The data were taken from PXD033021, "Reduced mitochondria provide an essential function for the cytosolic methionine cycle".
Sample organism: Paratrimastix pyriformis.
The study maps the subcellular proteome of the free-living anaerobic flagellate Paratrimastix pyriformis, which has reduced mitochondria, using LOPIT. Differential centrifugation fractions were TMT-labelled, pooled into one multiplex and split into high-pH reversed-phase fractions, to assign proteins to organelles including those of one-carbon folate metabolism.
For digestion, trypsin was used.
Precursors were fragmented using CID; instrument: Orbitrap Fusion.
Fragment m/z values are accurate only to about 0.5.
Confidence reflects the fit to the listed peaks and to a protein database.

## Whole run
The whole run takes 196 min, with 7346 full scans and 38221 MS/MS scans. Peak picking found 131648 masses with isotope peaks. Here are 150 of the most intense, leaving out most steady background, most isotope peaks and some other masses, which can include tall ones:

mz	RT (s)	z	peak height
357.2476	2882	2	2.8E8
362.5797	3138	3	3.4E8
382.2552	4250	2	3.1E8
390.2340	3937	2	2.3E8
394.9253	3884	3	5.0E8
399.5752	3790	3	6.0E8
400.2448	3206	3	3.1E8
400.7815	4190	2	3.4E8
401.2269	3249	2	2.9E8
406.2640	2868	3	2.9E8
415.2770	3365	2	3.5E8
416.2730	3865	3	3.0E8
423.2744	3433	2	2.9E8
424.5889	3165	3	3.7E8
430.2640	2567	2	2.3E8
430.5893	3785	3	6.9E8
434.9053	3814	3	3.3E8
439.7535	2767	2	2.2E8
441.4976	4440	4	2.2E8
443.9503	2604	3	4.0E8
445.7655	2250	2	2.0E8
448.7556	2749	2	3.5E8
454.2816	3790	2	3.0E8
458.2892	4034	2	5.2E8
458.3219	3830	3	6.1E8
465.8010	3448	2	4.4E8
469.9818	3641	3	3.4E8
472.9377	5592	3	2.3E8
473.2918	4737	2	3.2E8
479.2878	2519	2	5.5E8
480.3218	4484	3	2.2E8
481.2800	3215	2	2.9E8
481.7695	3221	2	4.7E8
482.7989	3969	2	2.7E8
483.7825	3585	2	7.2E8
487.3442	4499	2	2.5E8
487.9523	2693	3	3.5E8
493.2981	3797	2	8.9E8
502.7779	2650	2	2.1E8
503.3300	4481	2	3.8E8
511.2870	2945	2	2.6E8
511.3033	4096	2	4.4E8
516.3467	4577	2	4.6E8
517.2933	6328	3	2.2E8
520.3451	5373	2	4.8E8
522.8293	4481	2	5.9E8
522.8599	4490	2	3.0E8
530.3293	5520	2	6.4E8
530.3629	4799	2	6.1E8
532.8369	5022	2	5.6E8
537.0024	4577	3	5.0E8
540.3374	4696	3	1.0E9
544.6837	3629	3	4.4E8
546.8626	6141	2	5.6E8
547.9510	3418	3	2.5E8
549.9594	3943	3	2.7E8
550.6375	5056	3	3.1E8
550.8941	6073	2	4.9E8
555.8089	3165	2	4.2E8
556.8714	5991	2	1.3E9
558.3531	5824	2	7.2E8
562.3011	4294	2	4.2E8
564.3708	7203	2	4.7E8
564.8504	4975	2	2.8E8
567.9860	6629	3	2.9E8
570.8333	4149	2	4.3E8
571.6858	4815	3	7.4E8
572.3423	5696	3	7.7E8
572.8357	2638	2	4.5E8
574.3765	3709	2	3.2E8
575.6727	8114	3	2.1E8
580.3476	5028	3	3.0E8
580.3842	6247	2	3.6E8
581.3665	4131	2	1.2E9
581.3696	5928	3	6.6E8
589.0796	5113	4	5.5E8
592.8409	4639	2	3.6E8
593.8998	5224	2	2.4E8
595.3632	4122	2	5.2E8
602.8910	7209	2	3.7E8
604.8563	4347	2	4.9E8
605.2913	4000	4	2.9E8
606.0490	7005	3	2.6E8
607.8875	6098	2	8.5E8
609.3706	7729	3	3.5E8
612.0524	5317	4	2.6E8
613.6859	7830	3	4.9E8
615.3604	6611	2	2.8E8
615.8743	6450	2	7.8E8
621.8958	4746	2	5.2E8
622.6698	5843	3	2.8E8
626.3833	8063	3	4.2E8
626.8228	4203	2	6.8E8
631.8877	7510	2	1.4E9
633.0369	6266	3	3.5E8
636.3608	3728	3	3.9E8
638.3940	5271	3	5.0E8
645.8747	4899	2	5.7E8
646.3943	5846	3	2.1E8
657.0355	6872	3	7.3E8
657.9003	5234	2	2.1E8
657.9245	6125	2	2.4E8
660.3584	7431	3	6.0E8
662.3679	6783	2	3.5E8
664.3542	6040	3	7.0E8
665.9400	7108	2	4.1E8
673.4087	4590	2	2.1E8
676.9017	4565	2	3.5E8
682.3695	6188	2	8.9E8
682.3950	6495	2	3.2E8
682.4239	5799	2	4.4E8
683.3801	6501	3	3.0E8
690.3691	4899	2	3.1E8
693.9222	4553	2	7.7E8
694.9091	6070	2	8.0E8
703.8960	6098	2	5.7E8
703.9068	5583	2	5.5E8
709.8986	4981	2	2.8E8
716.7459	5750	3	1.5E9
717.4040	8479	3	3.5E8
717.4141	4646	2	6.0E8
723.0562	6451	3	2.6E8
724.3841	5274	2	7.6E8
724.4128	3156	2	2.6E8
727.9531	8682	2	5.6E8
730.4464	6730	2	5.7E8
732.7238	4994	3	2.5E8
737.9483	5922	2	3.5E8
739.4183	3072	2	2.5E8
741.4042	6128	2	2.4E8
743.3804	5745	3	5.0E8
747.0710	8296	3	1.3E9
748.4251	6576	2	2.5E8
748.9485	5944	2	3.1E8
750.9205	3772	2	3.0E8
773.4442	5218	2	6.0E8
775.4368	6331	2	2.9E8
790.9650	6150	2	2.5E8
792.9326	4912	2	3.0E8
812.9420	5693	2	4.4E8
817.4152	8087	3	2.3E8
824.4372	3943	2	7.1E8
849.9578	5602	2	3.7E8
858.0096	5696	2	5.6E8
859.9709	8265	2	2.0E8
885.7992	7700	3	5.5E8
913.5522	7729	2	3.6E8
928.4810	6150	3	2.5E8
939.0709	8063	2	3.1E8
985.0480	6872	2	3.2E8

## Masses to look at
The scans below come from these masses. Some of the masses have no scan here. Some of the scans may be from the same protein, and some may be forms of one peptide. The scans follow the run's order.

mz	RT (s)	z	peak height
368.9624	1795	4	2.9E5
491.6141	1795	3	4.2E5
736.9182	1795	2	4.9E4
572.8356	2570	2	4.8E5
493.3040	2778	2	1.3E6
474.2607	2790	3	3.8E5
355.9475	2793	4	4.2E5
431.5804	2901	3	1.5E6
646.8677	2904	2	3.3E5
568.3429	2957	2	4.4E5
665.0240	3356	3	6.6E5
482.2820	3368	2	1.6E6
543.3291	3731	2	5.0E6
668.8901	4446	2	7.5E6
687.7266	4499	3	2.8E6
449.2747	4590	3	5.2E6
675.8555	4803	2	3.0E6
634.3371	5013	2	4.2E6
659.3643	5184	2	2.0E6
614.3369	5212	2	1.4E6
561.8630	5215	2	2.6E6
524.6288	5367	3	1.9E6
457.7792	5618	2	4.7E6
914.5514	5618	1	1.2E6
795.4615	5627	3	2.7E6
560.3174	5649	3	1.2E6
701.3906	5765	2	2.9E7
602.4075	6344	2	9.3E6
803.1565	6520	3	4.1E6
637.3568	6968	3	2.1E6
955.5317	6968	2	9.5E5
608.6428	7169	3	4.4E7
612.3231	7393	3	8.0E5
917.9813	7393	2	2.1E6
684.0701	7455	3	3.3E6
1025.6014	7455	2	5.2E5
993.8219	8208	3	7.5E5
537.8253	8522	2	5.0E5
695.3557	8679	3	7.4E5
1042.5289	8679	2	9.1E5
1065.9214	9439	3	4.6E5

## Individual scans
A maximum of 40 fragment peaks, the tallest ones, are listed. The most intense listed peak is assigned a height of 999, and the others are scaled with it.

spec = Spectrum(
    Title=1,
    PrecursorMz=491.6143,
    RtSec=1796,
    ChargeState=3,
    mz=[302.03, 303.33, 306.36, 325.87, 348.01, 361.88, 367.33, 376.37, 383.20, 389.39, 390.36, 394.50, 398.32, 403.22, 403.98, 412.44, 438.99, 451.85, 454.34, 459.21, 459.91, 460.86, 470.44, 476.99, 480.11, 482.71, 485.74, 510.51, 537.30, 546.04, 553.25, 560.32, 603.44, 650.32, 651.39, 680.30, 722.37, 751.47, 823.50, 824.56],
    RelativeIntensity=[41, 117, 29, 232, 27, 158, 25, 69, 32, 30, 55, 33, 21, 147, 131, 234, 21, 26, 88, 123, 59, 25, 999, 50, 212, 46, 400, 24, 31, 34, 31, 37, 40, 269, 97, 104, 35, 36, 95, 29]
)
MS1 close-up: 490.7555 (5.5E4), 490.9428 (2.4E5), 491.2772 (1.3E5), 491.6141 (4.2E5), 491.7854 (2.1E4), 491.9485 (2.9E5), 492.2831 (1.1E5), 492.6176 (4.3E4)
Fragment annotation: 383.20: y3, 454.34: y4, 553.25: y5, 650.32: y6, 325.87: y6++, 751.47: y7, 376.37: y7++, 722.37: b5, 361.88: b5++, 823.50: b6, 412.44: b6++, 510.51: b8++, 546.04: b9++, 403.22: b6-H2O++, 485.74: p-H2O+++, 651.39: y6 iso1, 824.56: b6 iso1
Ranking: {"(tmt)-HVAGQTPVAAHR": 0.99}
From: GPI transamidase component PIG-T (PAPYR_3965, A0ABQ8UN67)

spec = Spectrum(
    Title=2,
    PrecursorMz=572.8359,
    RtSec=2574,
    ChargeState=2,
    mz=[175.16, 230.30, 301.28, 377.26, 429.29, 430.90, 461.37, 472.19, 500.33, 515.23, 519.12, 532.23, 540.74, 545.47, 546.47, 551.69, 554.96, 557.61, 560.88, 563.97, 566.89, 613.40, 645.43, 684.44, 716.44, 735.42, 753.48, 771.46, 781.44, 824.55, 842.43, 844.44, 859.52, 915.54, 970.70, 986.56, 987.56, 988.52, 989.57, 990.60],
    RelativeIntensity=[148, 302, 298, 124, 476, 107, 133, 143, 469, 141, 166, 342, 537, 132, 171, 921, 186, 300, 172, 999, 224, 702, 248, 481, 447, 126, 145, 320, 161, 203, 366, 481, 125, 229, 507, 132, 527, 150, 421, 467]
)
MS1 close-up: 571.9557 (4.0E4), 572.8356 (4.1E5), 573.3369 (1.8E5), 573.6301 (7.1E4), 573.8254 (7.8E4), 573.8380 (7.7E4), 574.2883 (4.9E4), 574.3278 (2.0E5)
Fragment annotation: 175.16: y1, 461.37: y4, 532.23: y5, 645.43: y6, 716.44: y7, 844.44: y8, 301.28: b1, 429.29: b2, 500.33: b3, 613.40: b4, 684.44: b5, 771.46: b6, 842.43: b7, 970.70: b8, 515.23: y5-NH3, 753.48: b6-H2O, 824.55: b7-H2O, 472.19: a3, 563.97: p-H2O++
Ranking: {"(tmt)-AQAIASAQR": 0.99}
From: Ribosome biogenesis protein NSA2 (PAPYR_5619, A0ABQ8UME6)

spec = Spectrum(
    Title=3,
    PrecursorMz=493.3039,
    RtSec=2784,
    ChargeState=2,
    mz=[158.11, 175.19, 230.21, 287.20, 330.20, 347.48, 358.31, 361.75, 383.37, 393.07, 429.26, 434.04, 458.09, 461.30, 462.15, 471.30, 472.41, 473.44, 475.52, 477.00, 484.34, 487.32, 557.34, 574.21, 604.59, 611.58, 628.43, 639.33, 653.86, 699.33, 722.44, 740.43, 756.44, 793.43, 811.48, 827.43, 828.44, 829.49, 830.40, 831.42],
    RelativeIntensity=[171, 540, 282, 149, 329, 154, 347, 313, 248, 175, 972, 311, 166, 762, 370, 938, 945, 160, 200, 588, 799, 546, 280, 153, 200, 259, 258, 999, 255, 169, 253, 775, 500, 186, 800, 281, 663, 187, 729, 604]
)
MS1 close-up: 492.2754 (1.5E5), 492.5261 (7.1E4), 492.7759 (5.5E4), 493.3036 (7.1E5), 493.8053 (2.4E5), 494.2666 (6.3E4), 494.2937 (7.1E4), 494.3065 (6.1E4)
Fragment annotation: 175.19: y1, 557.34: y5, 628.43: y6, 699.33: y7, 287.20: b1, 358.31: b2, 429.26: b3, 639.33: b5, 740.43: b6, 811.48: b7, 158.11: y1-NH3, 722.44: b6-H2O, 793.43: b7-H2O, 330.20: a2, 484.34: p-H2O++
Ranking: {"(tmt)-GAAPLTAR": 0.99}
From: Ribosome biogenesis protein NSA2 (PAPYR_5619, A0ABQ8UME6)

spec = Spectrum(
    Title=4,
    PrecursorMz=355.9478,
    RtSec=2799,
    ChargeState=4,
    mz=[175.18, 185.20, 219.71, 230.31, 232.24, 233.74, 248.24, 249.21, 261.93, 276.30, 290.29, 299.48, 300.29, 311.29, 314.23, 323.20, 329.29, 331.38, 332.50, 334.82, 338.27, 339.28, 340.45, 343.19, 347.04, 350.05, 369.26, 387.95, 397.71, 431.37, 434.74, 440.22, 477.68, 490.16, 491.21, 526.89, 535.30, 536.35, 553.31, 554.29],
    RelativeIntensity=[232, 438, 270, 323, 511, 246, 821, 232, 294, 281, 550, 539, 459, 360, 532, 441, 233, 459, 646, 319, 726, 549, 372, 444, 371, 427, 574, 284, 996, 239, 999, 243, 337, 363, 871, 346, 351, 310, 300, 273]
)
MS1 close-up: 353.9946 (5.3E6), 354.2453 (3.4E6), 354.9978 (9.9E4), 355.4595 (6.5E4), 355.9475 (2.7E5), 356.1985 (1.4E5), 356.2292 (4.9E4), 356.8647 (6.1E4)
Fragment annotation: 175.18: y1, 232.24: y2, 369.26: y3, 440.22: y4, 553.31: y5, 490.16: b2, 434.74: b5++, 526.89: b7++
Ranking: {"(tmt)-EMHLQLAHGR": 0.99}
From: GPI transamidase component PIG-T (PAPYR_3965, A0ABQ8UN67)

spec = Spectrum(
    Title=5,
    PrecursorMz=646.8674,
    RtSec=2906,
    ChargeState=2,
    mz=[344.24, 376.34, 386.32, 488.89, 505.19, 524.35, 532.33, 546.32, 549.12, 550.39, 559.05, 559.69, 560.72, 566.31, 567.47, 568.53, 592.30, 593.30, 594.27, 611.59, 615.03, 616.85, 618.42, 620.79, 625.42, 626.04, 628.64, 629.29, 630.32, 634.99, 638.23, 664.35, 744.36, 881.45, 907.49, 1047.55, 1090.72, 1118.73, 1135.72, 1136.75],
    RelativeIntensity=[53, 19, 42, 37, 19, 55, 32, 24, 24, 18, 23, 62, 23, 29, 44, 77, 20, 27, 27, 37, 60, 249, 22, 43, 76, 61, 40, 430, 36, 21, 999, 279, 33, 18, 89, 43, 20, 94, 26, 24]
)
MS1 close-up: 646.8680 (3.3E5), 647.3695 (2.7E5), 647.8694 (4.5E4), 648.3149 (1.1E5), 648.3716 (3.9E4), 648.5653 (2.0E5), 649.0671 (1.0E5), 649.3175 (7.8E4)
Fragment annotation: 629.29: y7, 744.36: y8, 907.49: y9, 386.32: b1, 664.35: b3, 1047.55: b8, 1118.73: b9, 532.33: b2-NH3, 638.23: p-H2O++, 630.32: y7 iso1
Ranking: {"(tmt)-RYDAGALAAR": 0.99}
From: GPI transamidase component PIG-T (PAPYR_3965, A0ABQ8UN67)

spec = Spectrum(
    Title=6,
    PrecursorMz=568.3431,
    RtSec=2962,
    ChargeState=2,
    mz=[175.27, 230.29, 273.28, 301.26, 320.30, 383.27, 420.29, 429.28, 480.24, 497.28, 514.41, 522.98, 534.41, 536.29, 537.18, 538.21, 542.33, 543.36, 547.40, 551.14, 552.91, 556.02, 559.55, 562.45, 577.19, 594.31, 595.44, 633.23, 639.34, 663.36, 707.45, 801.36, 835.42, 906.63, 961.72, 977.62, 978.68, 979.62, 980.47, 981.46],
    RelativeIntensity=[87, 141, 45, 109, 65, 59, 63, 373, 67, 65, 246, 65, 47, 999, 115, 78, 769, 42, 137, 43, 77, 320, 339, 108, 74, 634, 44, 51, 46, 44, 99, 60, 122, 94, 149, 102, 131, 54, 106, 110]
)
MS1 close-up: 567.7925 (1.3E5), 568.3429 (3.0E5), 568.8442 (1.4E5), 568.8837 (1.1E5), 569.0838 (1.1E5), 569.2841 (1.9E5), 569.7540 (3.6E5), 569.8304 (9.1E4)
Fragment annotation: 175.27: y1, 497.28: y4, 594.31: y5, 707.45: y6, 835.42: y7, 301.26: b1, 429.28: b2, 542.33: b3, 639.34: b4, 961.72: b7, 383.27: y3-NH3, 480.24: y4-NH3, 273.28: a1, 514.41: a3, 559.55: p-H2O++, 543.36: b3 iso1, 595.44: y5 iso1
Ranking: {"(tmt)-AQIPPPQR": 0.99}
From: Jupiter microtubule associated homolog 1b (PAPYR_2852, A0ABQ8UPA5)

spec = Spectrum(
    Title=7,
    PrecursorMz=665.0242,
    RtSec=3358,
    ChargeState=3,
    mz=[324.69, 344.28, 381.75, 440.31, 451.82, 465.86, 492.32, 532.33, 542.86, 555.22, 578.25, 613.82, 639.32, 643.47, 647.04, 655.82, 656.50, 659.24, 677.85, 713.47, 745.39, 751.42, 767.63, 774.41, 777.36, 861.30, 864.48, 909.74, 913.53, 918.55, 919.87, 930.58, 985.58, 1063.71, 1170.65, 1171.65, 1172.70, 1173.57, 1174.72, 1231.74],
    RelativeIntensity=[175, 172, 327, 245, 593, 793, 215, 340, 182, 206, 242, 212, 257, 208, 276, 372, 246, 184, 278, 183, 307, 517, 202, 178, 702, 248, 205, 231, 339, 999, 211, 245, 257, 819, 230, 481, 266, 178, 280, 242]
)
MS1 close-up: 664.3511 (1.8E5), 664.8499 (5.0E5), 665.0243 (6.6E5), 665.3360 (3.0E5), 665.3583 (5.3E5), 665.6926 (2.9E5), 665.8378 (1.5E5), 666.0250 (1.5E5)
Fragment annotation: 440.31: y4, 639.32: y6, 767.63: y7, 909.74: y9, 1063.71: y11, 532.33: y11++, 1231.74: y13, 751.42: y15++, 492.32: b2, 324.69: b3++, 381.75: b4++, 930.58: b6, 465.86: b6++, 542.86: b8++, 578.25: b9++, 613.82: b10++, 677.85: b11++, 713.47: b12++, 777.36: b13++, 745.39: b4-NH3, 913.53: b6-NH3, 659.24: p-H2O+++
Ranking: {"(tmt)-FDRNPAPGAAQAQPAPR": 0.99}
From: Jupiter microtubule associated homolog 1b (PAPYR_2852, A0ABQ8UPA5)

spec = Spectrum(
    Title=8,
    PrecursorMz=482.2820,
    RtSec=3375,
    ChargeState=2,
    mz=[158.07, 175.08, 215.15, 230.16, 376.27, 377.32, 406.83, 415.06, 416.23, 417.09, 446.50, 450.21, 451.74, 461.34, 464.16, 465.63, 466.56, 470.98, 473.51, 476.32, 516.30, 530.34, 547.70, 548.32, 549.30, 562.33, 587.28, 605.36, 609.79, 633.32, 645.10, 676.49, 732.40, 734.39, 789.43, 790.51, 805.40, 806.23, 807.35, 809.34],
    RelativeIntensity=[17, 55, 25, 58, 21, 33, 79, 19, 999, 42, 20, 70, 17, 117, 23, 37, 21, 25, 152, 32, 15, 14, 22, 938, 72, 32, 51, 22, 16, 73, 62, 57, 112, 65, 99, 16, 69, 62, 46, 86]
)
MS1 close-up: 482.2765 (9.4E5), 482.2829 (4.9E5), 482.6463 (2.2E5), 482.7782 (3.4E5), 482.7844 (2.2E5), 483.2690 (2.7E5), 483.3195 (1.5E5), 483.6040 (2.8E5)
Fragment annotation: 175.08: y1, 416.23: y4, 548.32: b3, 605.36: b4, 676.49: b5, 789.43: b6, 158.07: y1-NH3, 587.28: b4-H2O, 473.51: p-H2O++, 417.09: y4 iso1, 549.30: b3 iso1, 790.51: b6 iso1
Ranking: {"(tmt)-GNFGALR": 0.35}
From: C2 domain-containing protein (PAPYR_6057, A0ABQ8UJ39), if the peptide is right

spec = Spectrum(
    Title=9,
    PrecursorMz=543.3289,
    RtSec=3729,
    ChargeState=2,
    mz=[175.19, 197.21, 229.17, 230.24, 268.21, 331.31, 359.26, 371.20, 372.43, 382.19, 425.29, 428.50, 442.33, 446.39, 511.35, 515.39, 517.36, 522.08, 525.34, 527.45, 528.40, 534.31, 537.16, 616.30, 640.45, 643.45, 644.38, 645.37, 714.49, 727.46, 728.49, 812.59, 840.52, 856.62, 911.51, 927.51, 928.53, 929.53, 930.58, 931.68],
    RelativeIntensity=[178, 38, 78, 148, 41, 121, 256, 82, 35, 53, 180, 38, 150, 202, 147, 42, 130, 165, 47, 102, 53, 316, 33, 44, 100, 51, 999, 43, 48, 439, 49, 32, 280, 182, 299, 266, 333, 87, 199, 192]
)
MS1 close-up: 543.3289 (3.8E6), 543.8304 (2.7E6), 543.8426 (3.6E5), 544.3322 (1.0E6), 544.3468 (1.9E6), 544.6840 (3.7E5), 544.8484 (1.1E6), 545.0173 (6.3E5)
Fragment annotation: 175.19: y1, 442.33: y4, 640.45: y6, 727.46: y7, 359.26: b1, 446.39: b2, 644.38: b4, 840.52: b6, 911.51: b7, 229.17: y2-NH3, 425.29: y4-NH3, 527.45: b3-H2O, 331.31: a1, 517.36: a3, 812.59: a6, 534.31: p-H2O++, 645.37: b4 iso1, 728.49: y7 iso1
Ranking: {"(tmt)-ESVVPVAR": 0.80}
From: CYRIA/CYRIB Rac1 binding domain-containing protein (PAPYR_10891, A0ABQ8UC67), if the peptide is right

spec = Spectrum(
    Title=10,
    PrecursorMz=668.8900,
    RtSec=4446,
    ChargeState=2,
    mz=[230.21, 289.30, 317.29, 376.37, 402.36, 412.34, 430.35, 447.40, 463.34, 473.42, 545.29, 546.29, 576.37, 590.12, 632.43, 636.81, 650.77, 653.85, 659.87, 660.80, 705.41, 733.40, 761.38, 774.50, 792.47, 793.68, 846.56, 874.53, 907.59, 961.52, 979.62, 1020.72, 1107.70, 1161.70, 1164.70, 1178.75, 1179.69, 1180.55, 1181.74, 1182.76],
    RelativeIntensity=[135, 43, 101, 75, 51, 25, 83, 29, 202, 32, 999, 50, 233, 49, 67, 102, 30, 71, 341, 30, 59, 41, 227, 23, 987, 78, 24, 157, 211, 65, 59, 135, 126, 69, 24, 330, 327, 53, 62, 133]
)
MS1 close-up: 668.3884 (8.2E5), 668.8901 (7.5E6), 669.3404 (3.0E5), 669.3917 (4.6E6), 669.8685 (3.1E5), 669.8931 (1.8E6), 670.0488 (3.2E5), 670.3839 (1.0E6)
Fragment annotation: 376.37: y1, 463.34: y2, 576.37: y3, 705.41: y4, 792.47: y5, 907.59: y6, 1020.72: y7, 317.29: b1, 430.35: b2, 545.29: b3, 632.43: b4, 761.38: b5, 874.53: b6, 961.52: b7, 774.50: y5-H2O, 412.34: b2-H2O, 289.30: a1, 402.36: a2, 733.40: a5, 846.56: a6, 659.87: p-H2O++, 546.29: b3 iso1
Ranking: {"(tmt)-SIDSEISK(tmt)": 0.99}
From: ATPase AAA-type core domain-containing protein (PAPYR_6454, A0ABQ8UF68)

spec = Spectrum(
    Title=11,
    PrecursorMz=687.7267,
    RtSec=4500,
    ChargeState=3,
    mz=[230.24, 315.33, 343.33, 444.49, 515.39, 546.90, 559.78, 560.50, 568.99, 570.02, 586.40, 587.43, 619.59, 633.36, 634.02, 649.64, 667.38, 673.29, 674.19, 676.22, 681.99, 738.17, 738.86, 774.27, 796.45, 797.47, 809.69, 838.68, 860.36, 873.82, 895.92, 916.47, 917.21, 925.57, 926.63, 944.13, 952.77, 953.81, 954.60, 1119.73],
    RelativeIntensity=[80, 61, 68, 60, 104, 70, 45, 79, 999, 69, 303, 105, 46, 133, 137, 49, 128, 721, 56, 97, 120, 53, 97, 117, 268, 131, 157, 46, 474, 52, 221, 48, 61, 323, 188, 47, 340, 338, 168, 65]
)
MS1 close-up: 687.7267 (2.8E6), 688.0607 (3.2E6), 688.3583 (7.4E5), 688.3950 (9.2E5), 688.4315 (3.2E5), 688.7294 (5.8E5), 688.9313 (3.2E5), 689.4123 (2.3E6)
Fragment annotation: 796.45: y8, 568.99: y11++, 738.86: y14++, 774.27: y15++, 809.69: y16++, 860.36: y17++, 343.33: b1, 444.49: b2, 515.39: b3, 586.40: b4, 925.57: b7, 895.92: b16++, 944.13: b17++, 559.78: y11-H2O++, 315.33: a1, 633.36: y12++ or b10++, 587.43: b4 iso1, 797.47: y8 iso1, 926.63: b7 iso1
Ranking: {"(tmt)-LTAAPLEPSRPGPATTPR": 0.99}
From: Ribosome biogenesis protein NSA2 (PAPYR_5619, A0ABQ8UME6)

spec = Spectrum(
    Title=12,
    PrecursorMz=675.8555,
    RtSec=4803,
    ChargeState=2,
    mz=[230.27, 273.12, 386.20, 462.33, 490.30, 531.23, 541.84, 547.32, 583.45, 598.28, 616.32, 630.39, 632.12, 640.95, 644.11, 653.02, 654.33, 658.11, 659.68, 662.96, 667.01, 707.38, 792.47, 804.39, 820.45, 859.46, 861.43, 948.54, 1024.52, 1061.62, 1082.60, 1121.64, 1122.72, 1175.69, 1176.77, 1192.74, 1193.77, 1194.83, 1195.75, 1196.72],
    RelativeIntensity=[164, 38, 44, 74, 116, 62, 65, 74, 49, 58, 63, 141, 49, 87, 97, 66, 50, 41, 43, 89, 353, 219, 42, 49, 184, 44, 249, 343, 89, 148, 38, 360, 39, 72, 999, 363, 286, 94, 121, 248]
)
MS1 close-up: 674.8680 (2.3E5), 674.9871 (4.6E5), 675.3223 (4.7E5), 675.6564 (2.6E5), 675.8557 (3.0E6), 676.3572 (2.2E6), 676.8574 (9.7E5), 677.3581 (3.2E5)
Fragment annotation: 531.23: y4, 804.39: y6, 861.43: y7, 1024.52: y8, 490.30: b2, 547.32: b3, 707.38: b4, 820.45: b5, 948.54: b6, 1061.62: b7, 1176.77: b8, 273.12: y2-NH3, 386.20: y3-NH3, 462.33: a2, 792.47: a5, 667.01: p-H2O++
Ranking: {"(tmt)-PYGC(cam)IQIDR": 0.99}
From: Phosphatidylinositol phosphate kinase (PAPYR_7422, A0ABQ8UEF2)

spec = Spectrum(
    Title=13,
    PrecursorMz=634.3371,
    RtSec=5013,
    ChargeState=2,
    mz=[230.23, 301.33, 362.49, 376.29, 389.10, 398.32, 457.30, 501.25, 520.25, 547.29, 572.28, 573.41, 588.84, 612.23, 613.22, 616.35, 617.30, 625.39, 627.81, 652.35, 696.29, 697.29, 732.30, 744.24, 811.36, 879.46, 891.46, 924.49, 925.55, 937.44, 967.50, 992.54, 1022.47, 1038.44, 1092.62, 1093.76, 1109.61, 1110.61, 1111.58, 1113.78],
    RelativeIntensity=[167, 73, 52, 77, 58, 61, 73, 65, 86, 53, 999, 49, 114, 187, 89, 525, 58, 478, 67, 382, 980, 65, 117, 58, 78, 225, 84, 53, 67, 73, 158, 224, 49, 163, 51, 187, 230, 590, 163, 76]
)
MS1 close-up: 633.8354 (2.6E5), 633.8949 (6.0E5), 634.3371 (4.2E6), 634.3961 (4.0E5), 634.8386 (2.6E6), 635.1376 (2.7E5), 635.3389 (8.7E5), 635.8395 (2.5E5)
Fragment annotation: 652.35: y5, 937.44: y8, 501.25: b3, 616.35: b4, 891.46: b6, 1022.47: b7, 1093.76: b8, 625.39: p-H2O++, 617.30: b4 iso1
Ranking: {"(tmt)-TAVDQFMAR": 0.99}
From: CYRIA/CYRIB Rac1 binding domain-containing protein (PAPYR_10891, A0ABQ8UC67)

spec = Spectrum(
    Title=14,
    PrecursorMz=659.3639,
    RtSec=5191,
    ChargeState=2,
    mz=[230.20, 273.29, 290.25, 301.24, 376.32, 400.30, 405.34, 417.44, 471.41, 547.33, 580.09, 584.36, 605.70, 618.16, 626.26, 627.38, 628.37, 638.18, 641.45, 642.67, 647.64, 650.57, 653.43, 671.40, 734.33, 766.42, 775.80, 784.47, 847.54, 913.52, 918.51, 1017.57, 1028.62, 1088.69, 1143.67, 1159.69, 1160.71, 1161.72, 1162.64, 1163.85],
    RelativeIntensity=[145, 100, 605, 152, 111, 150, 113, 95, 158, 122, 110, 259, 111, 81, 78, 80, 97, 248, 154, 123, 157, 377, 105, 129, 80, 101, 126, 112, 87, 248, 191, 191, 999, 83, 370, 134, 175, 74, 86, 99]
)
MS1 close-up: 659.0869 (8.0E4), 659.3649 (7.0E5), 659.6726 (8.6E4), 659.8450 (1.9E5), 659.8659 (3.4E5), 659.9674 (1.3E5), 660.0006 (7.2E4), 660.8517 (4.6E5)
Fragment annotation: 290.25: y2, 405.34: y3, 734.33: y6, 847.54: y7, 918.51: y8, 1017.57: y9, 301.24: b1, 400.30: b2, 471.41: b3, 584.36: b4, 671.40: b5, 784.47: b6, 913.52: b7, 1028.62: b8, 1143.67: b9, 653.43: b5-H2O, 766.42: b6-H2O, 273.29: a1, 650.57: p-H2O++
Ranking: {"(tmt)-AVALSLEDDR": 0.99}
From: Nucleoporin protein Ndc1-Nup (PAPYR_6953, A0ABQ8UEA3)

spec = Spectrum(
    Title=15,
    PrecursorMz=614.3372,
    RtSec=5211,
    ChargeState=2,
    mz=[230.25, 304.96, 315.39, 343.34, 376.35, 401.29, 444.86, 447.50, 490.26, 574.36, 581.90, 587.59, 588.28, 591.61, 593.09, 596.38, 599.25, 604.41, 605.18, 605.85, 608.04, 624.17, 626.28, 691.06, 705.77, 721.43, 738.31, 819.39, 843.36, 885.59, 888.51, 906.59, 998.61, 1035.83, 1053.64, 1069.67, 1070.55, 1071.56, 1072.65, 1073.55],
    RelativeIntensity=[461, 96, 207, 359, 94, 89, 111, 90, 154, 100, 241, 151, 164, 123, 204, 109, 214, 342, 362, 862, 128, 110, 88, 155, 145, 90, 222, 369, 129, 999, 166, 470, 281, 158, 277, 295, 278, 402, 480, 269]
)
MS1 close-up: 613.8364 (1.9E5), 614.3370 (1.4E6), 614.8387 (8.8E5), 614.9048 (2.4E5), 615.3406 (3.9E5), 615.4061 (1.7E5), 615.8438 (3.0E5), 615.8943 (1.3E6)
Fragment annotation: 624.17: y5, 738.31: y6, 885.59: y7, 343.34: b1, 490.26: b2, 604.41: b3, 819.39: b5, 906.59: b6, 1053.64: b7, 721.43: y6-NH3, 888.51: b6-H2O, 315.39: a1, 605.18: p-H2O++
Ranking: {"(tmt)-LFNSQSFR": 0.99}
From: Ribosome biogenesis protein NSA2 (PAPYR_5619, A0ABQ8UME6)

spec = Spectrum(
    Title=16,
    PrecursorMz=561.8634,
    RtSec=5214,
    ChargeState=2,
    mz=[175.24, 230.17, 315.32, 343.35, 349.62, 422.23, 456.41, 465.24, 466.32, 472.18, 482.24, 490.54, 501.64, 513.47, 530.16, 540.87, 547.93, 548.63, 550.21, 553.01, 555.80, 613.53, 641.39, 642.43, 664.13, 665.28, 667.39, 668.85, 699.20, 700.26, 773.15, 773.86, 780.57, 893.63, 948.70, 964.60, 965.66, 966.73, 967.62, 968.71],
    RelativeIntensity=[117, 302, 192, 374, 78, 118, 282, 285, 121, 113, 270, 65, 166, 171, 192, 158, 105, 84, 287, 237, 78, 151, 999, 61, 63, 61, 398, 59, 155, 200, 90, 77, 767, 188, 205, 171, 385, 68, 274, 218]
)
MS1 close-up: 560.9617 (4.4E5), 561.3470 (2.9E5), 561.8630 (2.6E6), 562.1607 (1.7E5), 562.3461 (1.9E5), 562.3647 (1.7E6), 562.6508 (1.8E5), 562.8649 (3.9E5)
Fragment annotation: 175.24: y1, 482.24: y4, 667.39: y6, 780.57: y7, 343.35: b1, 456.41: b2, 513.47: b3, 641.39: b4, 948.70: b7, 315.32: a1, 613.53: a4, 553.01: p-H2O++, 642.43: b4 iso1
Ranking: {"(tmt)-LLGQPPIR": 0.98}
From: Ribosome biogenesis protein NSA2 (PAPYR_5619, A0ABQ8UME6)

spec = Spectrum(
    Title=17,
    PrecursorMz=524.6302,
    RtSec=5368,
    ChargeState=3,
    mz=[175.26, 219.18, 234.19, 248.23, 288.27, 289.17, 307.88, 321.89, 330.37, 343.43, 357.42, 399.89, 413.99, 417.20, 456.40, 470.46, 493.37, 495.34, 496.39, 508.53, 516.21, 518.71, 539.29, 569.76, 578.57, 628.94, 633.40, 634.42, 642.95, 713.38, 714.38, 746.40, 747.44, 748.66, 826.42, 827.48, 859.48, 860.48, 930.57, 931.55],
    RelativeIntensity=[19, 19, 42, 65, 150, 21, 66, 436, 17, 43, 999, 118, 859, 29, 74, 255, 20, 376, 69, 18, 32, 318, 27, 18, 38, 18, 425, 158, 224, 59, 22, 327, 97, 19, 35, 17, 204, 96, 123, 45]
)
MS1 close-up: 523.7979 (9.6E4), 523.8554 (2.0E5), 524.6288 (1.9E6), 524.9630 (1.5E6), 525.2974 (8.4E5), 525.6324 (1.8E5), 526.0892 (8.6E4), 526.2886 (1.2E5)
Fragment annotation: 288.27: y2, 417.20: y3, 633.40: y5, 746.40: y6, 859.48: y7, 930.57: y8, 539.29: y9++, 495.34: b2, 248.23: b2++, 321.89: b3++, 713.38: b4, 357.42: b4++, 826.42: b5, 413.99: b5++, 470.46: b6++, 578.57: b8++, 642.95: b9++, 399.89: y10-H2O+++ or y10-NH3+++, 518.71: p-H2O+++, 496.39: b2 iso1, 634.42: y5 iso1, 714.38: b4 iso1, 747.44: y6 iso1, 827.48: b5 iso1, 860.48: y7 iso1, 931.55: y8 iso1
Ranking: {"(tmt)-QHFALLDTEIR": 0.99}
From: CYRIA/CYRIB Rac1 binding domain-containing protein (PAPYR_10891, A0ABQ8UC67)

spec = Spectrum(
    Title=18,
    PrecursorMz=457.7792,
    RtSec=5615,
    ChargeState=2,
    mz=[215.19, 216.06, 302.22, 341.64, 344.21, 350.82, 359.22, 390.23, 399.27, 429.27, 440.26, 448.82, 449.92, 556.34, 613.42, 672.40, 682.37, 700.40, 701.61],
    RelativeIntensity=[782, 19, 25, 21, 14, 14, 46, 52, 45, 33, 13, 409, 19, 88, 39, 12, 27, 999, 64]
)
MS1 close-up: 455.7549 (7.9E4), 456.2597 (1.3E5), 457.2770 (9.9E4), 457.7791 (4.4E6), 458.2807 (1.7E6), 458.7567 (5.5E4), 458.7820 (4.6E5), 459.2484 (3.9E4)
Fragment annotation: 215.19: y2, 302.22: y3, 359.22: y4, 344.21: b2, 556.34: b4, 613.42: b5, 700.40: b6, 682.37: b6-H2O, 429.27: a3, 448.82: p-H2O++
Ranking: {"(tmt)-GGLVGSPV": 0.90}
From: Ribosome biogenesis protein NSA2 (PAPYR_5619, A0ABQ8UME6)

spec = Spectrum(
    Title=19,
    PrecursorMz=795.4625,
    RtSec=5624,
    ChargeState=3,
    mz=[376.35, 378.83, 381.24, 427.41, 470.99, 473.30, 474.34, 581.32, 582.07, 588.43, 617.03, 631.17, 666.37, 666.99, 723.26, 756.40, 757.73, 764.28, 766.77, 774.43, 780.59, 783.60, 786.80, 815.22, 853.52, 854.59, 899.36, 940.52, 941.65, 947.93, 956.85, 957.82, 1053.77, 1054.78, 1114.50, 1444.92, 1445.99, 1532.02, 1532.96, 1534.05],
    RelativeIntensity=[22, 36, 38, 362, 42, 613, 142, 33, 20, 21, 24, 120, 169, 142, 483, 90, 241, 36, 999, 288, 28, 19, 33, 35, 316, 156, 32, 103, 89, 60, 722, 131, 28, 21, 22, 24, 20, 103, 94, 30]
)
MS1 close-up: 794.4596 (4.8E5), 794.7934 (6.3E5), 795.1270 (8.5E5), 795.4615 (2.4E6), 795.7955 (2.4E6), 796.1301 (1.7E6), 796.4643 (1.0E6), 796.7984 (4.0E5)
Fragment annotation: 376.35: y1, 473.30: y2, 588.43: y3, 756.40: y5, 378.83: y5++, 853.52: y6, 427.41: y6++, 940.52: y7, 470.99: y7++, 1053.77: y8, 631.17: b10++, 666.37: b11++, 1444.92: b12, 723.26: b12++, 1532.02: b13, 766.77: b13++, 815.22: b14++, 956.85: b17++, 757.73: b13-H2O++, 474.34: y2 iso1, 854.59: y6 iso1, 1054.78: y8 iso1, 1445.99: b12 iso1, 1532.96: b13 iso1
Ranking: {"(tmt)-DRPLPAGPQVALSPPADPK(tmt)": 0.99}
From: Ribosome biogenesis protein NSA2 (PAPYR_5619, A0ABQ8UME6)

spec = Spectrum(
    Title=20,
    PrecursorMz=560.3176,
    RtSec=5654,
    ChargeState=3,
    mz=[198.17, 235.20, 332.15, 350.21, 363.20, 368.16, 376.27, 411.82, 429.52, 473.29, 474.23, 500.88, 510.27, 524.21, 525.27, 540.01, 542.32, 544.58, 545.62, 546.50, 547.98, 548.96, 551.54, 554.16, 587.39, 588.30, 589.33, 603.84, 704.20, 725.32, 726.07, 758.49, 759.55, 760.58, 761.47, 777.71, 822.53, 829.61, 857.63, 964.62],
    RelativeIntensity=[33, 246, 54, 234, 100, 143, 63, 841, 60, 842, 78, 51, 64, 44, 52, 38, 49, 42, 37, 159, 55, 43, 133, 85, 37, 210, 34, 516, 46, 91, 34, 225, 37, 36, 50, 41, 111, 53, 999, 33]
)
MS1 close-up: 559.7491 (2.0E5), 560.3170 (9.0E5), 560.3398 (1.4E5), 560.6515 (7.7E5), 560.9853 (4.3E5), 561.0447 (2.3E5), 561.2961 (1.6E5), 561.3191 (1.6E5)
Fragment annotation: 376.27: y1, 473.29: y2, 588.30: y3, 725.32: y4, 363.20: y4++, 822.53: y5, 411.82: y5++, 524.21: b2, 758.49: b4, 857.63: b5, 546.50: b7++, 603.84: b8++, 474.23: y2 iso1, 589.33: y3 iso1, 759.55: b4 iso1
Ranking: {"(tmt)-FFYAVPHDPK(tmt)": 0.99}
From: Phosphatidylinositol phosphate kinase (PAPYR_7422, A0ABQ8UEF2)

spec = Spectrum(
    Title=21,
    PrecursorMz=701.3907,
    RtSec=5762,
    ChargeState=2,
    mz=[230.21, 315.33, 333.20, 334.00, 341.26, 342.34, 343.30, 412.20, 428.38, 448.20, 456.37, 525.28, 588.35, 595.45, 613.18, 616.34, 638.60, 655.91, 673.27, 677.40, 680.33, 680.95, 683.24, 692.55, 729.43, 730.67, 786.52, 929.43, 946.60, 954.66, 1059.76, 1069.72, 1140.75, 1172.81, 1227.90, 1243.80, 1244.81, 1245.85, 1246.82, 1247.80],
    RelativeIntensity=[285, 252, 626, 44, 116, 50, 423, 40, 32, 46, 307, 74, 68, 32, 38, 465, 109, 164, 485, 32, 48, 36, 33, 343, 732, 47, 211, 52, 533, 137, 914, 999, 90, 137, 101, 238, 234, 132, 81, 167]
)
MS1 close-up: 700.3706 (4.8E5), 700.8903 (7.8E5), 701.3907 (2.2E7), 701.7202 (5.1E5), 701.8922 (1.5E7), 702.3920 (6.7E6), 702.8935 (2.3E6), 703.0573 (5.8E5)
Fragment annotation: 333.20: y3, 448.20: y4, 673.27: y6, 786.52: y7, 946.60: y8, 1059.76: y9, 343.30: b1, 456.37: b2, 616.34: b3, 729.43: b4, 954.66: b6, 1069.72: b7, 1140.75: b8, 1227.90: b9, 929.43: y8-NH3, 315.33: a1, 428.38: a2, 588.35: a3, 692.55: p-H2O++
Ranking: {"(tmt)-ILC(cam)LPQDASR": 0.99}
From: Calponin-homology (CH) domain-containing protein (PAPYR_2398, A0ABQ8UUW7)

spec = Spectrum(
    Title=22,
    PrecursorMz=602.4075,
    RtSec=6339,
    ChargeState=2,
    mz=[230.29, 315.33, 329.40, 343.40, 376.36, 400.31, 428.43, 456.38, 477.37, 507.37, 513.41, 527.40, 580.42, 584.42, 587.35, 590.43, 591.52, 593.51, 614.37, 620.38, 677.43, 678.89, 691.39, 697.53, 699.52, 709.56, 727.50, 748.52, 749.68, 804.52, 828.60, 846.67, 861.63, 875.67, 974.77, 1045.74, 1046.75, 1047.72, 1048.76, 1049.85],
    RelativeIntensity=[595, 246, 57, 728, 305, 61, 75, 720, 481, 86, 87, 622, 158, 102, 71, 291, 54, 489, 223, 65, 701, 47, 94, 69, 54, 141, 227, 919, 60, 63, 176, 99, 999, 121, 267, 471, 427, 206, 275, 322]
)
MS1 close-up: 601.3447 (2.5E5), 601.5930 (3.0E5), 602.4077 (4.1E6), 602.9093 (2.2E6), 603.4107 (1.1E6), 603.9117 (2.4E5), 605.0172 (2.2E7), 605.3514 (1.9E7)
Fragment annotation: 376.36: y1, 477.37: y2, 590.43: y3, 677.43: y4, 748.52: y5, 861.63: y6, 343.40: b1, 456.38: b2, 527.40: b3, 614.37: b4, 727.50: b5, 828.60: b6, 709.56: b5-H2O, 315.33: a1, 428.43: a2, 699.52: a5, 593.51: p-H2O++, 591.52: y3 iso1, 749.68: y5 iso1
Ranking: {"(tmt)-LLASLTK(tmt)": 0.99}
From: Calponin-homology (CH) domain-containing protein (PAPYR_2398, A0ABQ8UUW7)

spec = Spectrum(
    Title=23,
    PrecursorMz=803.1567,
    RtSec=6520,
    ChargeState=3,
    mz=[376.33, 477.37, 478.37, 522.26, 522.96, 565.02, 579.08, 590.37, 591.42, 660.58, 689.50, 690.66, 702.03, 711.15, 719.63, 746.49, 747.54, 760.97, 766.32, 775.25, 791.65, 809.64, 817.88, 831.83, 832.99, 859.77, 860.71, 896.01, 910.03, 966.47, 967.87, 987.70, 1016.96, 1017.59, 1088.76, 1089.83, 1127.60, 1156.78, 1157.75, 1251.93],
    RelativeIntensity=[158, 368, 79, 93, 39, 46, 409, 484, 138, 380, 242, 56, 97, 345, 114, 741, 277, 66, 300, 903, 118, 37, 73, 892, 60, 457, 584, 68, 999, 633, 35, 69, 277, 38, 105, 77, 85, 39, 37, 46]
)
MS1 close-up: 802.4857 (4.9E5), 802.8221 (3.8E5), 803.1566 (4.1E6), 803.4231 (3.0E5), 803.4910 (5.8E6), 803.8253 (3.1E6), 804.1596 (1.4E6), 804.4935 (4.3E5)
Fragment annotation: 376.33: y1, 477.37: y2, 590.37: y3, 689.50: y4, 746.49: y5, 987.70: y7, 1088.76: y8, 1251.93: y9, 522.26: b6++, 1156.78: b7, 579.08: b7++, 660.58: b8++, 711.15: b9++, 775.25: b10++, 831.83: b11++, 910.03: b13++, 966.47: b14++, 1016.96: b15++, 702.03: b9-H2O++, 859.77: y6 or b12++, 478.37: y2 iso1, 591.42: y3 iso1, 690.66: y4 iso1, 747.54: y5 iso1, 1089.83: y8 iso1
Ranking: {"(tmt)-K(tmt)NPSSALYTQLGVLTK(tmt)": 0.99}
From: Ribosome biogenesis protein NSA2 (PAPYR_5619, A0ABQ8UME6)

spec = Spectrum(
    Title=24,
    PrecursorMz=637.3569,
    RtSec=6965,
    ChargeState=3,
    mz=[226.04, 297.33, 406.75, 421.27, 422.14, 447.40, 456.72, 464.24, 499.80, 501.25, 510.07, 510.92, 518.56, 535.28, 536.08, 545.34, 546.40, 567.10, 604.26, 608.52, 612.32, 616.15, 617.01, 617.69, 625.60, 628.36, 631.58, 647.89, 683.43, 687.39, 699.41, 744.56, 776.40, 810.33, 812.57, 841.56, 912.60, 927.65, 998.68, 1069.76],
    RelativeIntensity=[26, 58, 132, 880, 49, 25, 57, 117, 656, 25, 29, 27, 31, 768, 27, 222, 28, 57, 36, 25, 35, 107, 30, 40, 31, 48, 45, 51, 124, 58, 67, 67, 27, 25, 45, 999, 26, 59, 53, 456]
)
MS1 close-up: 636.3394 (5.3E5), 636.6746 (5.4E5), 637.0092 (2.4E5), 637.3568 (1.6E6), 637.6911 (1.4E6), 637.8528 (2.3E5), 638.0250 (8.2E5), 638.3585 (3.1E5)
Fragment annotation: 545.34: y5, 616.15: y6, 687.39: y7, 744.56: y8, 841.56: y9, 421.27: y9++, 912.60: y10, 699.41: b5, 812.57: b6, 406.75: b6++, 927.65: b7, 464.24: b7++, 998.68: b8, 499.80: b8++, 1069.76: b9, 535.28: b9++, 612.32: b11++, 647.89: b12++, 683.43: b13++, 631.58: p-H2O+++, 546.40: y5 iso1, 617.01: y6 iso1
Ranking: {"(tmt)-LDLAGLDAAPGAAPATTR": 0.99}
From: Ribosome biogenesis protein NSA2 (PAPYR_5619, A0ABQ8UME6)

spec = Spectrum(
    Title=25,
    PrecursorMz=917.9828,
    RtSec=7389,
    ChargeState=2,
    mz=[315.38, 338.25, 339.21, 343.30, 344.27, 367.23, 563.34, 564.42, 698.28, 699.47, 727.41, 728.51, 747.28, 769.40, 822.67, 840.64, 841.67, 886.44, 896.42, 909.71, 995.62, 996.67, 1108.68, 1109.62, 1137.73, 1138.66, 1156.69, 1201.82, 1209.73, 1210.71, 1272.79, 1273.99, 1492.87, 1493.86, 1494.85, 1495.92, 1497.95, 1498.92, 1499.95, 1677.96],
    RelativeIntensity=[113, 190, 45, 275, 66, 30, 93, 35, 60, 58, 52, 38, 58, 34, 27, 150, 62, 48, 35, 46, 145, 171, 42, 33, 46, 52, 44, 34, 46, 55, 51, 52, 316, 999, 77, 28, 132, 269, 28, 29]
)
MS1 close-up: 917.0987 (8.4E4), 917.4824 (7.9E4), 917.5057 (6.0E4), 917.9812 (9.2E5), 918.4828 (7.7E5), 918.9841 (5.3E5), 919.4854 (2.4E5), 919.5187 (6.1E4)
Fragment annotation: 338.25: y2, 995.62: y9, 1108.68: y10, 1209.73: y11, 1492.87: y13, 747.28: y13++, 343.30: b1, 727.41: b4, 840.64: b5, 1137.73: b8, 1497.95: b12, 822.67: b5-H2O, 315.38: a1, 841.67: b5 iso1, 1109.62: y10 iso1
Ranking: {"(tmt)-IPWTLPAEGTSDYR": 0.90}
From: CYRIA/CYRIB Rac1 binding domain-containing protein (PAPYR_10891, A0ABQ8UC67)

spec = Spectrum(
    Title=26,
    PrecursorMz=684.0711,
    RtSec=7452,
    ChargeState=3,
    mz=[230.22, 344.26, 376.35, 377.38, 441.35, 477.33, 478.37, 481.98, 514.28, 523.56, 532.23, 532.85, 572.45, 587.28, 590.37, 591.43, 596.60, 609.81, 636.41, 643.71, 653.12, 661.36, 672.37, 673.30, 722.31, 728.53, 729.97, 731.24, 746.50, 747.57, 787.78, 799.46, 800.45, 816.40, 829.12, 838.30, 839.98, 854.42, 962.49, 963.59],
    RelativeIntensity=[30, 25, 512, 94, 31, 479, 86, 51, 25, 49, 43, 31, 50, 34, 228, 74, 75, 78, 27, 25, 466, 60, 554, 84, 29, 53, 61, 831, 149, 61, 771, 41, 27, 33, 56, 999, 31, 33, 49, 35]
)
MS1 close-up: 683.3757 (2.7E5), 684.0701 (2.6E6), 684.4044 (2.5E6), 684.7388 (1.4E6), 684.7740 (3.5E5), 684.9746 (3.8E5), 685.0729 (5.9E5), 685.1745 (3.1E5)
Compared with scan 23, the neutral mass is about 357.26 Da lighter. Shared peaks include that scan's y1, y2, y3 and y5. Shifted by that mass, divided by the ion's charge: scan 23's b7 to 799.46 (b6 here), b9++ to 532.23 (b8++ here), b11++ to 653.12 (b10++ here), b13++ to 731.24 (b12++ here), b14++ to 787.78 (b13++ here).
Fragment annotation: 376.35: y1, 477.33: y2, 590.37: y3, 746.50: y5, 344.26: b1, 441.35: b2, 799.46: b6, 962.49: b7, 532.23: b8++, 653.12: b10++, 731.24: b12++, 787.78: b13++, 838.30: b14++, 572.45: y3-H2O, 728.53: y5-H2O, 672.37: b11-H2O++, 377.38: y1 iso1, 478.37: y2 iso1, 591.43: y3 iso1, 747.57: y5 iso1, 800.45: b6 iso1, 963.59: b7 iso1
Ranking: {"(tmt)-NPSSALYTQLGVLTK(tmt)": 0.99}
From: Ribosome biogenesis protein NSA2 (PAPYR_5619, A0ABQ8UME6)

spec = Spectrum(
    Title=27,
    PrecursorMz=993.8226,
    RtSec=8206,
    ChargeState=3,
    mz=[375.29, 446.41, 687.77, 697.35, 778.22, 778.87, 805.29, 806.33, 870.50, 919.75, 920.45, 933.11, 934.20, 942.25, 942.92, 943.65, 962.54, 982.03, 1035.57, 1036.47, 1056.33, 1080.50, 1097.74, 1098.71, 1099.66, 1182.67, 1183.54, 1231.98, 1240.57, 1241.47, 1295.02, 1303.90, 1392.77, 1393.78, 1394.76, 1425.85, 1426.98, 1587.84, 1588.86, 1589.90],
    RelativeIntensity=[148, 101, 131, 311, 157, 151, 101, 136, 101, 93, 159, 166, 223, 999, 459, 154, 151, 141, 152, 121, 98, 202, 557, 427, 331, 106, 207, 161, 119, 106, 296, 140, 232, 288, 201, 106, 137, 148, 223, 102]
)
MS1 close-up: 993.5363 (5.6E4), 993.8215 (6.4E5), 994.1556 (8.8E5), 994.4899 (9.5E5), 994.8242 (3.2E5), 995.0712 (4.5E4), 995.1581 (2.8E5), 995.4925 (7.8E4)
Fragment annotation: 375.29: y3, 446.41: y4, 1035.57: y9, 1182.67: y10, 1392.77: y12, 778.87: y13++, 942.25: y16++, 1056.33: y18++, 1240.57: y22++, 1097.74: b11, 1587.84: b15, 933.11: y16-H2O++, 1036.47: y9 iso1, 1098.71: b11 iso1
Ranking: {"TQGLTPTGIEVPTEYPIFTEEETAEAR": 0.90}
From: Calponin-homology (CH) domain-containing protein (PAPYR_2398, A0ABQ8UUW7)

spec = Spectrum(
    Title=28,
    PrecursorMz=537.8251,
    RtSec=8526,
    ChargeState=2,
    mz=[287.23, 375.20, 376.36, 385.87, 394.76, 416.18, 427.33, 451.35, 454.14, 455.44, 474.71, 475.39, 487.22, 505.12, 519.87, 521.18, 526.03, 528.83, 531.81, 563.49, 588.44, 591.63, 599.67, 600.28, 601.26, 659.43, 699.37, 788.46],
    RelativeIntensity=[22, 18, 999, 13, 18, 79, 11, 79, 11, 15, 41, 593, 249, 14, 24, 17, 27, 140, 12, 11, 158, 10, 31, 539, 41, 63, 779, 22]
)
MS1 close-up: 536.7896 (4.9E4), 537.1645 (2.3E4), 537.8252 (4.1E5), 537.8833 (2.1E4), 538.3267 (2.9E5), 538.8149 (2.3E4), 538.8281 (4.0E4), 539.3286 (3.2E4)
Fragment annotation: 376.36: y1, 475.39: y2, 588.44: y3, 659.43: y4, 788.46: y5, 451.35: y6++, 287.23: b2, 416.18: b3, 487.22: b4, 600.28: b5, 699.37: b6, 528.83: p-H2O++, 601.26: b5 iso1
Ranking: {"(ac)-MIEALVK(tmt)": 0.99}
From: CYRIA/CYRIB Rac1 binding domain-containing protein (PAPYR_10891, A0ABQ8UC67)

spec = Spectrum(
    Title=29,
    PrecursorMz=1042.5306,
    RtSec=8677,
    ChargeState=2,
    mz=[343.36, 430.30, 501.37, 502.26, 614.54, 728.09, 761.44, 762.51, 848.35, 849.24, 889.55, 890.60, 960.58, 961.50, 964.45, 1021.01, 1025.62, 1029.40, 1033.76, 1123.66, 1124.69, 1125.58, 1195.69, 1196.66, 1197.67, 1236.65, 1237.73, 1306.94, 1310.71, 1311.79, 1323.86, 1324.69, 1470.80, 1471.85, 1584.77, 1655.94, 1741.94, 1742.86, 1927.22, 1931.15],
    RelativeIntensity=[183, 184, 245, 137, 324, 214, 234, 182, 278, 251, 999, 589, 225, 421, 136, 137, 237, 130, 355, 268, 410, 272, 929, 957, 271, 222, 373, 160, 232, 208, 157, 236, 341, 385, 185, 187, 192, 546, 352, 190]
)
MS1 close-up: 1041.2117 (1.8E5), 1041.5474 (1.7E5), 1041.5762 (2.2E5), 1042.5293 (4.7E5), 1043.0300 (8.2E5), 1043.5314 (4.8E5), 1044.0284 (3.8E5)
Fragment annotation: 761.44: y6, 848.35: y7, 961.50: y8, 1124.69: y9, 1195.69: y10, 1310.71: y11, 1470.80: y12, 1741.94: y15, 343.36: b1, 430.30: b2, 501.37: b3, 614.54: b4, 889.55: b6, 960.58: b7, 1123.66: b8, 1236.65: b9, 1323.86: b10, 1033.76: p-H2O++, 890.60: b6 iso1, 1125.58: y9 iso1, 1311.79: y11 iso1, 1471.85: y12 iso1
Ranking: {"(tmt)-LSALC(cam)DAYLSPTMWAR": 0.99}
From: Nucleoporin protein Ndc1-Nup (PAPYR_6953, A0ABQ8UEA3)

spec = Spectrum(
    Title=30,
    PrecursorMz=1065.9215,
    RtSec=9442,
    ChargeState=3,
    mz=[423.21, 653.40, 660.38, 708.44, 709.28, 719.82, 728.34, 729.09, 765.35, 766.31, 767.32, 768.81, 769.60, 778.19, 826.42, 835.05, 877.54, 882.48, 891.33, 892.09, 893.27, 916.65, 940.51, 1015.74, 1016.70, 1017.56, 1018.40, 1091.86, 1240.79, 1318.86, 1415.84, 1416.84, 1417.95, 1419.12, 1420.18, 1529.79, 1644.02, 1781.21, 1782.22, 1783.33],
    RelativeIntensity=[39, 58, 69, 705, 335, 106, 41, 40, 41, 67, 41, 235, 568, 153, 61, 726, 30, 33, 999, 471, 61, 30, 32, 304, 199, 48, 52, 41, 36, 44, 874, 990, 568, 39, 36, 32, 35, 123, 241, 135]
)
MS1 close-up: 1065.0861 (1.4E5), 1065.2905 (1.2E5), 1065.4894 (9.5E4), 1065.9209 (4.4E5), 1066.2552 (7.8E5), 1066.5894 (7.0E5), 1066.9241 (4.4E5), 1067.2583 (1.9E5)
Fragment annotation: 1318.86: y14, 1415.84: y15, 708.44: y15++, 765.35: y16++, 916.65: b6, 1015.74: b7, 1240.79: b9, 778.19: b13++, 1781.21: b15, 891.33: b15++, 719.82: b12-H2O++, 1016.70: b7 iso1
Ranking: {"(tmt)-LPFTLDVPQGGTVLIPPPSSTSTAGGLSTR": 0.60}
From: Nucleoporin protein Ndc1-Nup (PAPYR_6953, A0ABQ8UEA3), if the peptide is right

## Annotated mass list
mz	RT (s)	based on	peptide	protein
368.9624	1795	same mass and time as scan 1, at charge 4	(tmt)-HVAGQTPVAAHR	GPI transamidase component PIG-T (A0ABQ8UN67)
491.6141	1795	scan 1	(tmt)-HVAGQTPVAAHR	GPI transamidase component PIG-T (A0ABQ8UN67)
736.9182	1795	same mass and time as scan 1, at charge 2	(tmt)-HVAGQTPVAAHR	GPI transamidase component PIG-T (A0ABQ8UN67)
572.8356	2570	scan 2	(tmt)-AQAIASAQR	Ribosome biogenesis protein NSA2 (A0ABQ8UME6)
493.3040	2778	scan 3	(tmt)-GAAPLTAR	Ribosome biogenesis protein NSA2 (A0ABQ8UME6)
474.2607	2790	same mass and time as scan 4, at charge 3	(tmt)-EMHLQLAHGR	GPI transamidase component PIG-T (A0ABQ8UN67)
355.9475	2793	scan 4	(tmt)-EMHLQLAHGR	GPI transamidase component PIG-T (A0ABQ8UN67)
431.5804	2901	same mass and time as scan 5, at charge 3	(tmt)-RYDAGALAAR	GPI transamidase component PIG-T (A0ABQ8UN67)
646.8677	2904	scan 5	(tmt)-RYDAGALAAR	GPI transamidase component PIG-T (A0ABQ8UN67)
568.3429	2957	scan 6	(tmt)-AQIPPPQR	Jupiter microtubule associated homolog 1b (A0ABQ8UPA5)
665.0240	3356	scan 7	(tmt)-FDRNPAPGAAQAQPAPR	Jupiter microtubule associated homolog 1b (A0ABQ8UPA5)
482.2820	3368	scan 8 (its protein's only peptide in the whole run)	(tmt)-GNFGALR (only a guess)	C2 domain-containing protein (A0ABQ8UJ39), if the peptide is right (rests on one peptide)
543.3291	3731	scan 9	(tmt)-ESVVPVAR (uncertain)	CYRIA/CYRIB Rac1 binding domain-containing protein (A0ABQ8UC67), if the peptide is right
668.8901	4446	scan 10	(tmt)-SIDSEISK(tmt)	ATPase AAA-type core domain-containing protein (A0ABQ8UF68)
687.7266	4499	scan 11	(tmt)-LTAAPLEPSRPGPATTPR	Ribosome biogenesis protein NSA2 (A0ABQ8UME6)
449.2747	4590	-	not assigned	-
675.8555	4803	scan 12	(tmt)-PYGC(cam)IQIDR	Phosphatidylinositol phosphate kinase (A0ABQ8UEF2)
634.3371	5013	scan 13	(tmt)-TAVDQFMAR	CYRIA/CYRIB Rac1 binding domain-containing protein (A0ABQ8UC67)
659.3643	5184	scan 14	(tmt)-AVALSLEDDR	Nucleoporin protein Ndc1-Nup (A0ABQ8UEA3)
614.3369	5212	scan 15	(tmt)-LFNSQSFR	Ribosome biogenesis protein NSA2 (A0ABQ8UME6)
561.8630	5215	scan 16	(tmt)-LLGQPPIR	Ribosome biogenesis protein NSA2 (A0ABQ8UME6)
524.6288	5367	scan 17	(tmt)-QHFALLDTEIR	CYRIA/CYRIB Rac1 binding domain-containing protein (A0ABQ8UC67)
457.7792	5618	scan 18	(tmt)-GGLVGSPV	Ribosome biogenesis protein NSA2 (A0ABQ8UME6)
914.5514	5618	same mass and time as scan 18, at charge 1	(tmt)-GGLVGSPV	Ribosome biogenesis protein NSA2 (A0ABQ8UME6)
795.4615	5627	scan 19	(tmt)-DRPLPAGPQVALSPPADPK(tmt)	Ribosome biogenesis protein NSA2 (A0ABQ8UME6)
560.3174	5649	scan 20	(tmt)-FFYAVPHDPK(tmt)	Phosphatidylinositol phosphate kinase (A0ABQ8UEF2)
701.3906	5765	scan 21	(tmt)-ILC(cam)LPQDASR	Calponin-homology (CH) domain-containing protein (A0ABQ8UUW7)
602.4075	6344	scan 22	(tmt)-LLASLTK(tmt)	Calponin-homology (CH) domain-containing protein (A0ABQ8UUW7)
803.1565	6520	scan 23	(tmt)-K(tmt)NPSSALYTQLGVLTK(tmt)	Ribosome biogenesis protein NSA2 (A0ABQ8UME6)
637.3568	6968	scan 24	(tmt)-LDLAGLDAAPGAAPATTR	Ribosome biogenesis protein NSA2 (A0ABQ8UME6)
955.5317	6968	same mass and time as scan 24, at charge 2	(tmt)-LDLAGLDAAPGAAPATTR	Ribosome biogenesis protein NSA2 (A0ABQ8UME6)
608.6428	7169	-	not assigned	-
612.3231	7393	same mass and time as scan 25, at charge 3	(tmt)-IPWTLPAEGTSDYR	CYRIA/CYRIB Rac1 binding domain-containing protein (A0ABQ8UC67)
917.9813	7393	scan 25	(tmt)-IPWTLPAEGTSDYR	CYRIA/CYRIB Rac1 binding domain-containing protein (A0ABQ8UC67)
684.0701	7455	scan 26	(tmt)-NPSSALYTQLGVLTK(tmt)	Ribosome biogenesis protein NSA2 (A0ABQ8UME6)
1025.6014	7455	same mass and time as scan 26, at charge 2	(tmt)-NPSSALYTQLGVLTK(tmt)	Ribosome biogenesis protein NSA2 (A0ABQ8UME6)
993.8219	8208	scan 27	TQGLTPTGIEVPTEYPIFTEEETAEAR	Calponin-homology (CH) domain-containing protein (A0ABQ8UUW7)
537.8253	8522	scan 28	(ac)-MIEALVK(tmt)	CYRIA/CYRIB Rac1 binding domain-containing protein (A0ABQ8UC67)
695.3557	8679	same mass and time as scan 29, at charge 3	(tmt)-LSALC(cam)DAYLSPTMWAR	Nucleoporin protein Ndc1-Nup (A0ABQ8UEA3)
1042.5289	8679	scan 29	(tmt)-LSALC(cam)DAYLSPTMWAR	Nucleoporin protein Ndc1-Nup (A0ABQ8UEA3)
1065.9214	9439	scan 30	(tmt)-LPFTLDVPQGGTVLIPPPSSTSTAGGLSTR (uncertain)	Nucleoporin protein Ndc1-Nup (A0ABQ8UEA3), if the peptide is right

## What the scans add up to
- Scans 1, 4 and 5: 3 peptides of GPI transamidase component PIG-T (PAPYR_3965, A0ABQ8UN67). These scans cover residues 80-89, 343-354 and 403-412 of its 602 residues.
- Scans 2, 3, 11, 15, 16, 18, 19, 23, 24 and 26: 10 peptides of Ribosome biogenesis protein NSA2 (PAPYR_5619, A0ABQ8UME6). These scans cover residues 8-15, 735-752, 766-783, 876-883, 1197-1204, 1309-1317, 1876-1891, 2270-2288 and 2316-2323 of its 2323 residues.
- Scans 6 and 7: 2 peptides of Jupiter microtubule associated homolog 1b (PAPYR_2852, A0ABQ8UPA5). These scans cover residues 55-62 and 72-88 of its 134 residues.
- Scans 12 and 20: 2 peptides of Phosphatidylinositol phosphate kinase (PAPYR_7422, A0ABQ8UEF2). These scans cover residues 1530-1538 and 1632-1641 of its 1685 residues.
- Scans 13, 17, 25 and 28: 4 peptides of CYRIA/CYRIB Rac1 binding domain-containing protein (PAPYR_10891, A0ABQ8UC67). These scans cover residues 1-7, 100-110, 374-387 and 404-412 of its 1400 residues. Scan 9 may belong here too.
- Scans 14 and 29: 2 peptides of Nucleoporin protein Ndc1-Nup (PAPYR_6953, A0ABQ8UEA3). These scans cover residues 110-125 and 790-799 of its 922 residues. Scan 30 may belong here too.
- Scans 21, 22 and 27: 3 peptides of Calponin-homology (CH) domain-containing protein (PAPYR_2398, A0ABQ8UUW7). These scans cover residues 115-121, 128-154 and 156-165 of its 264 residues.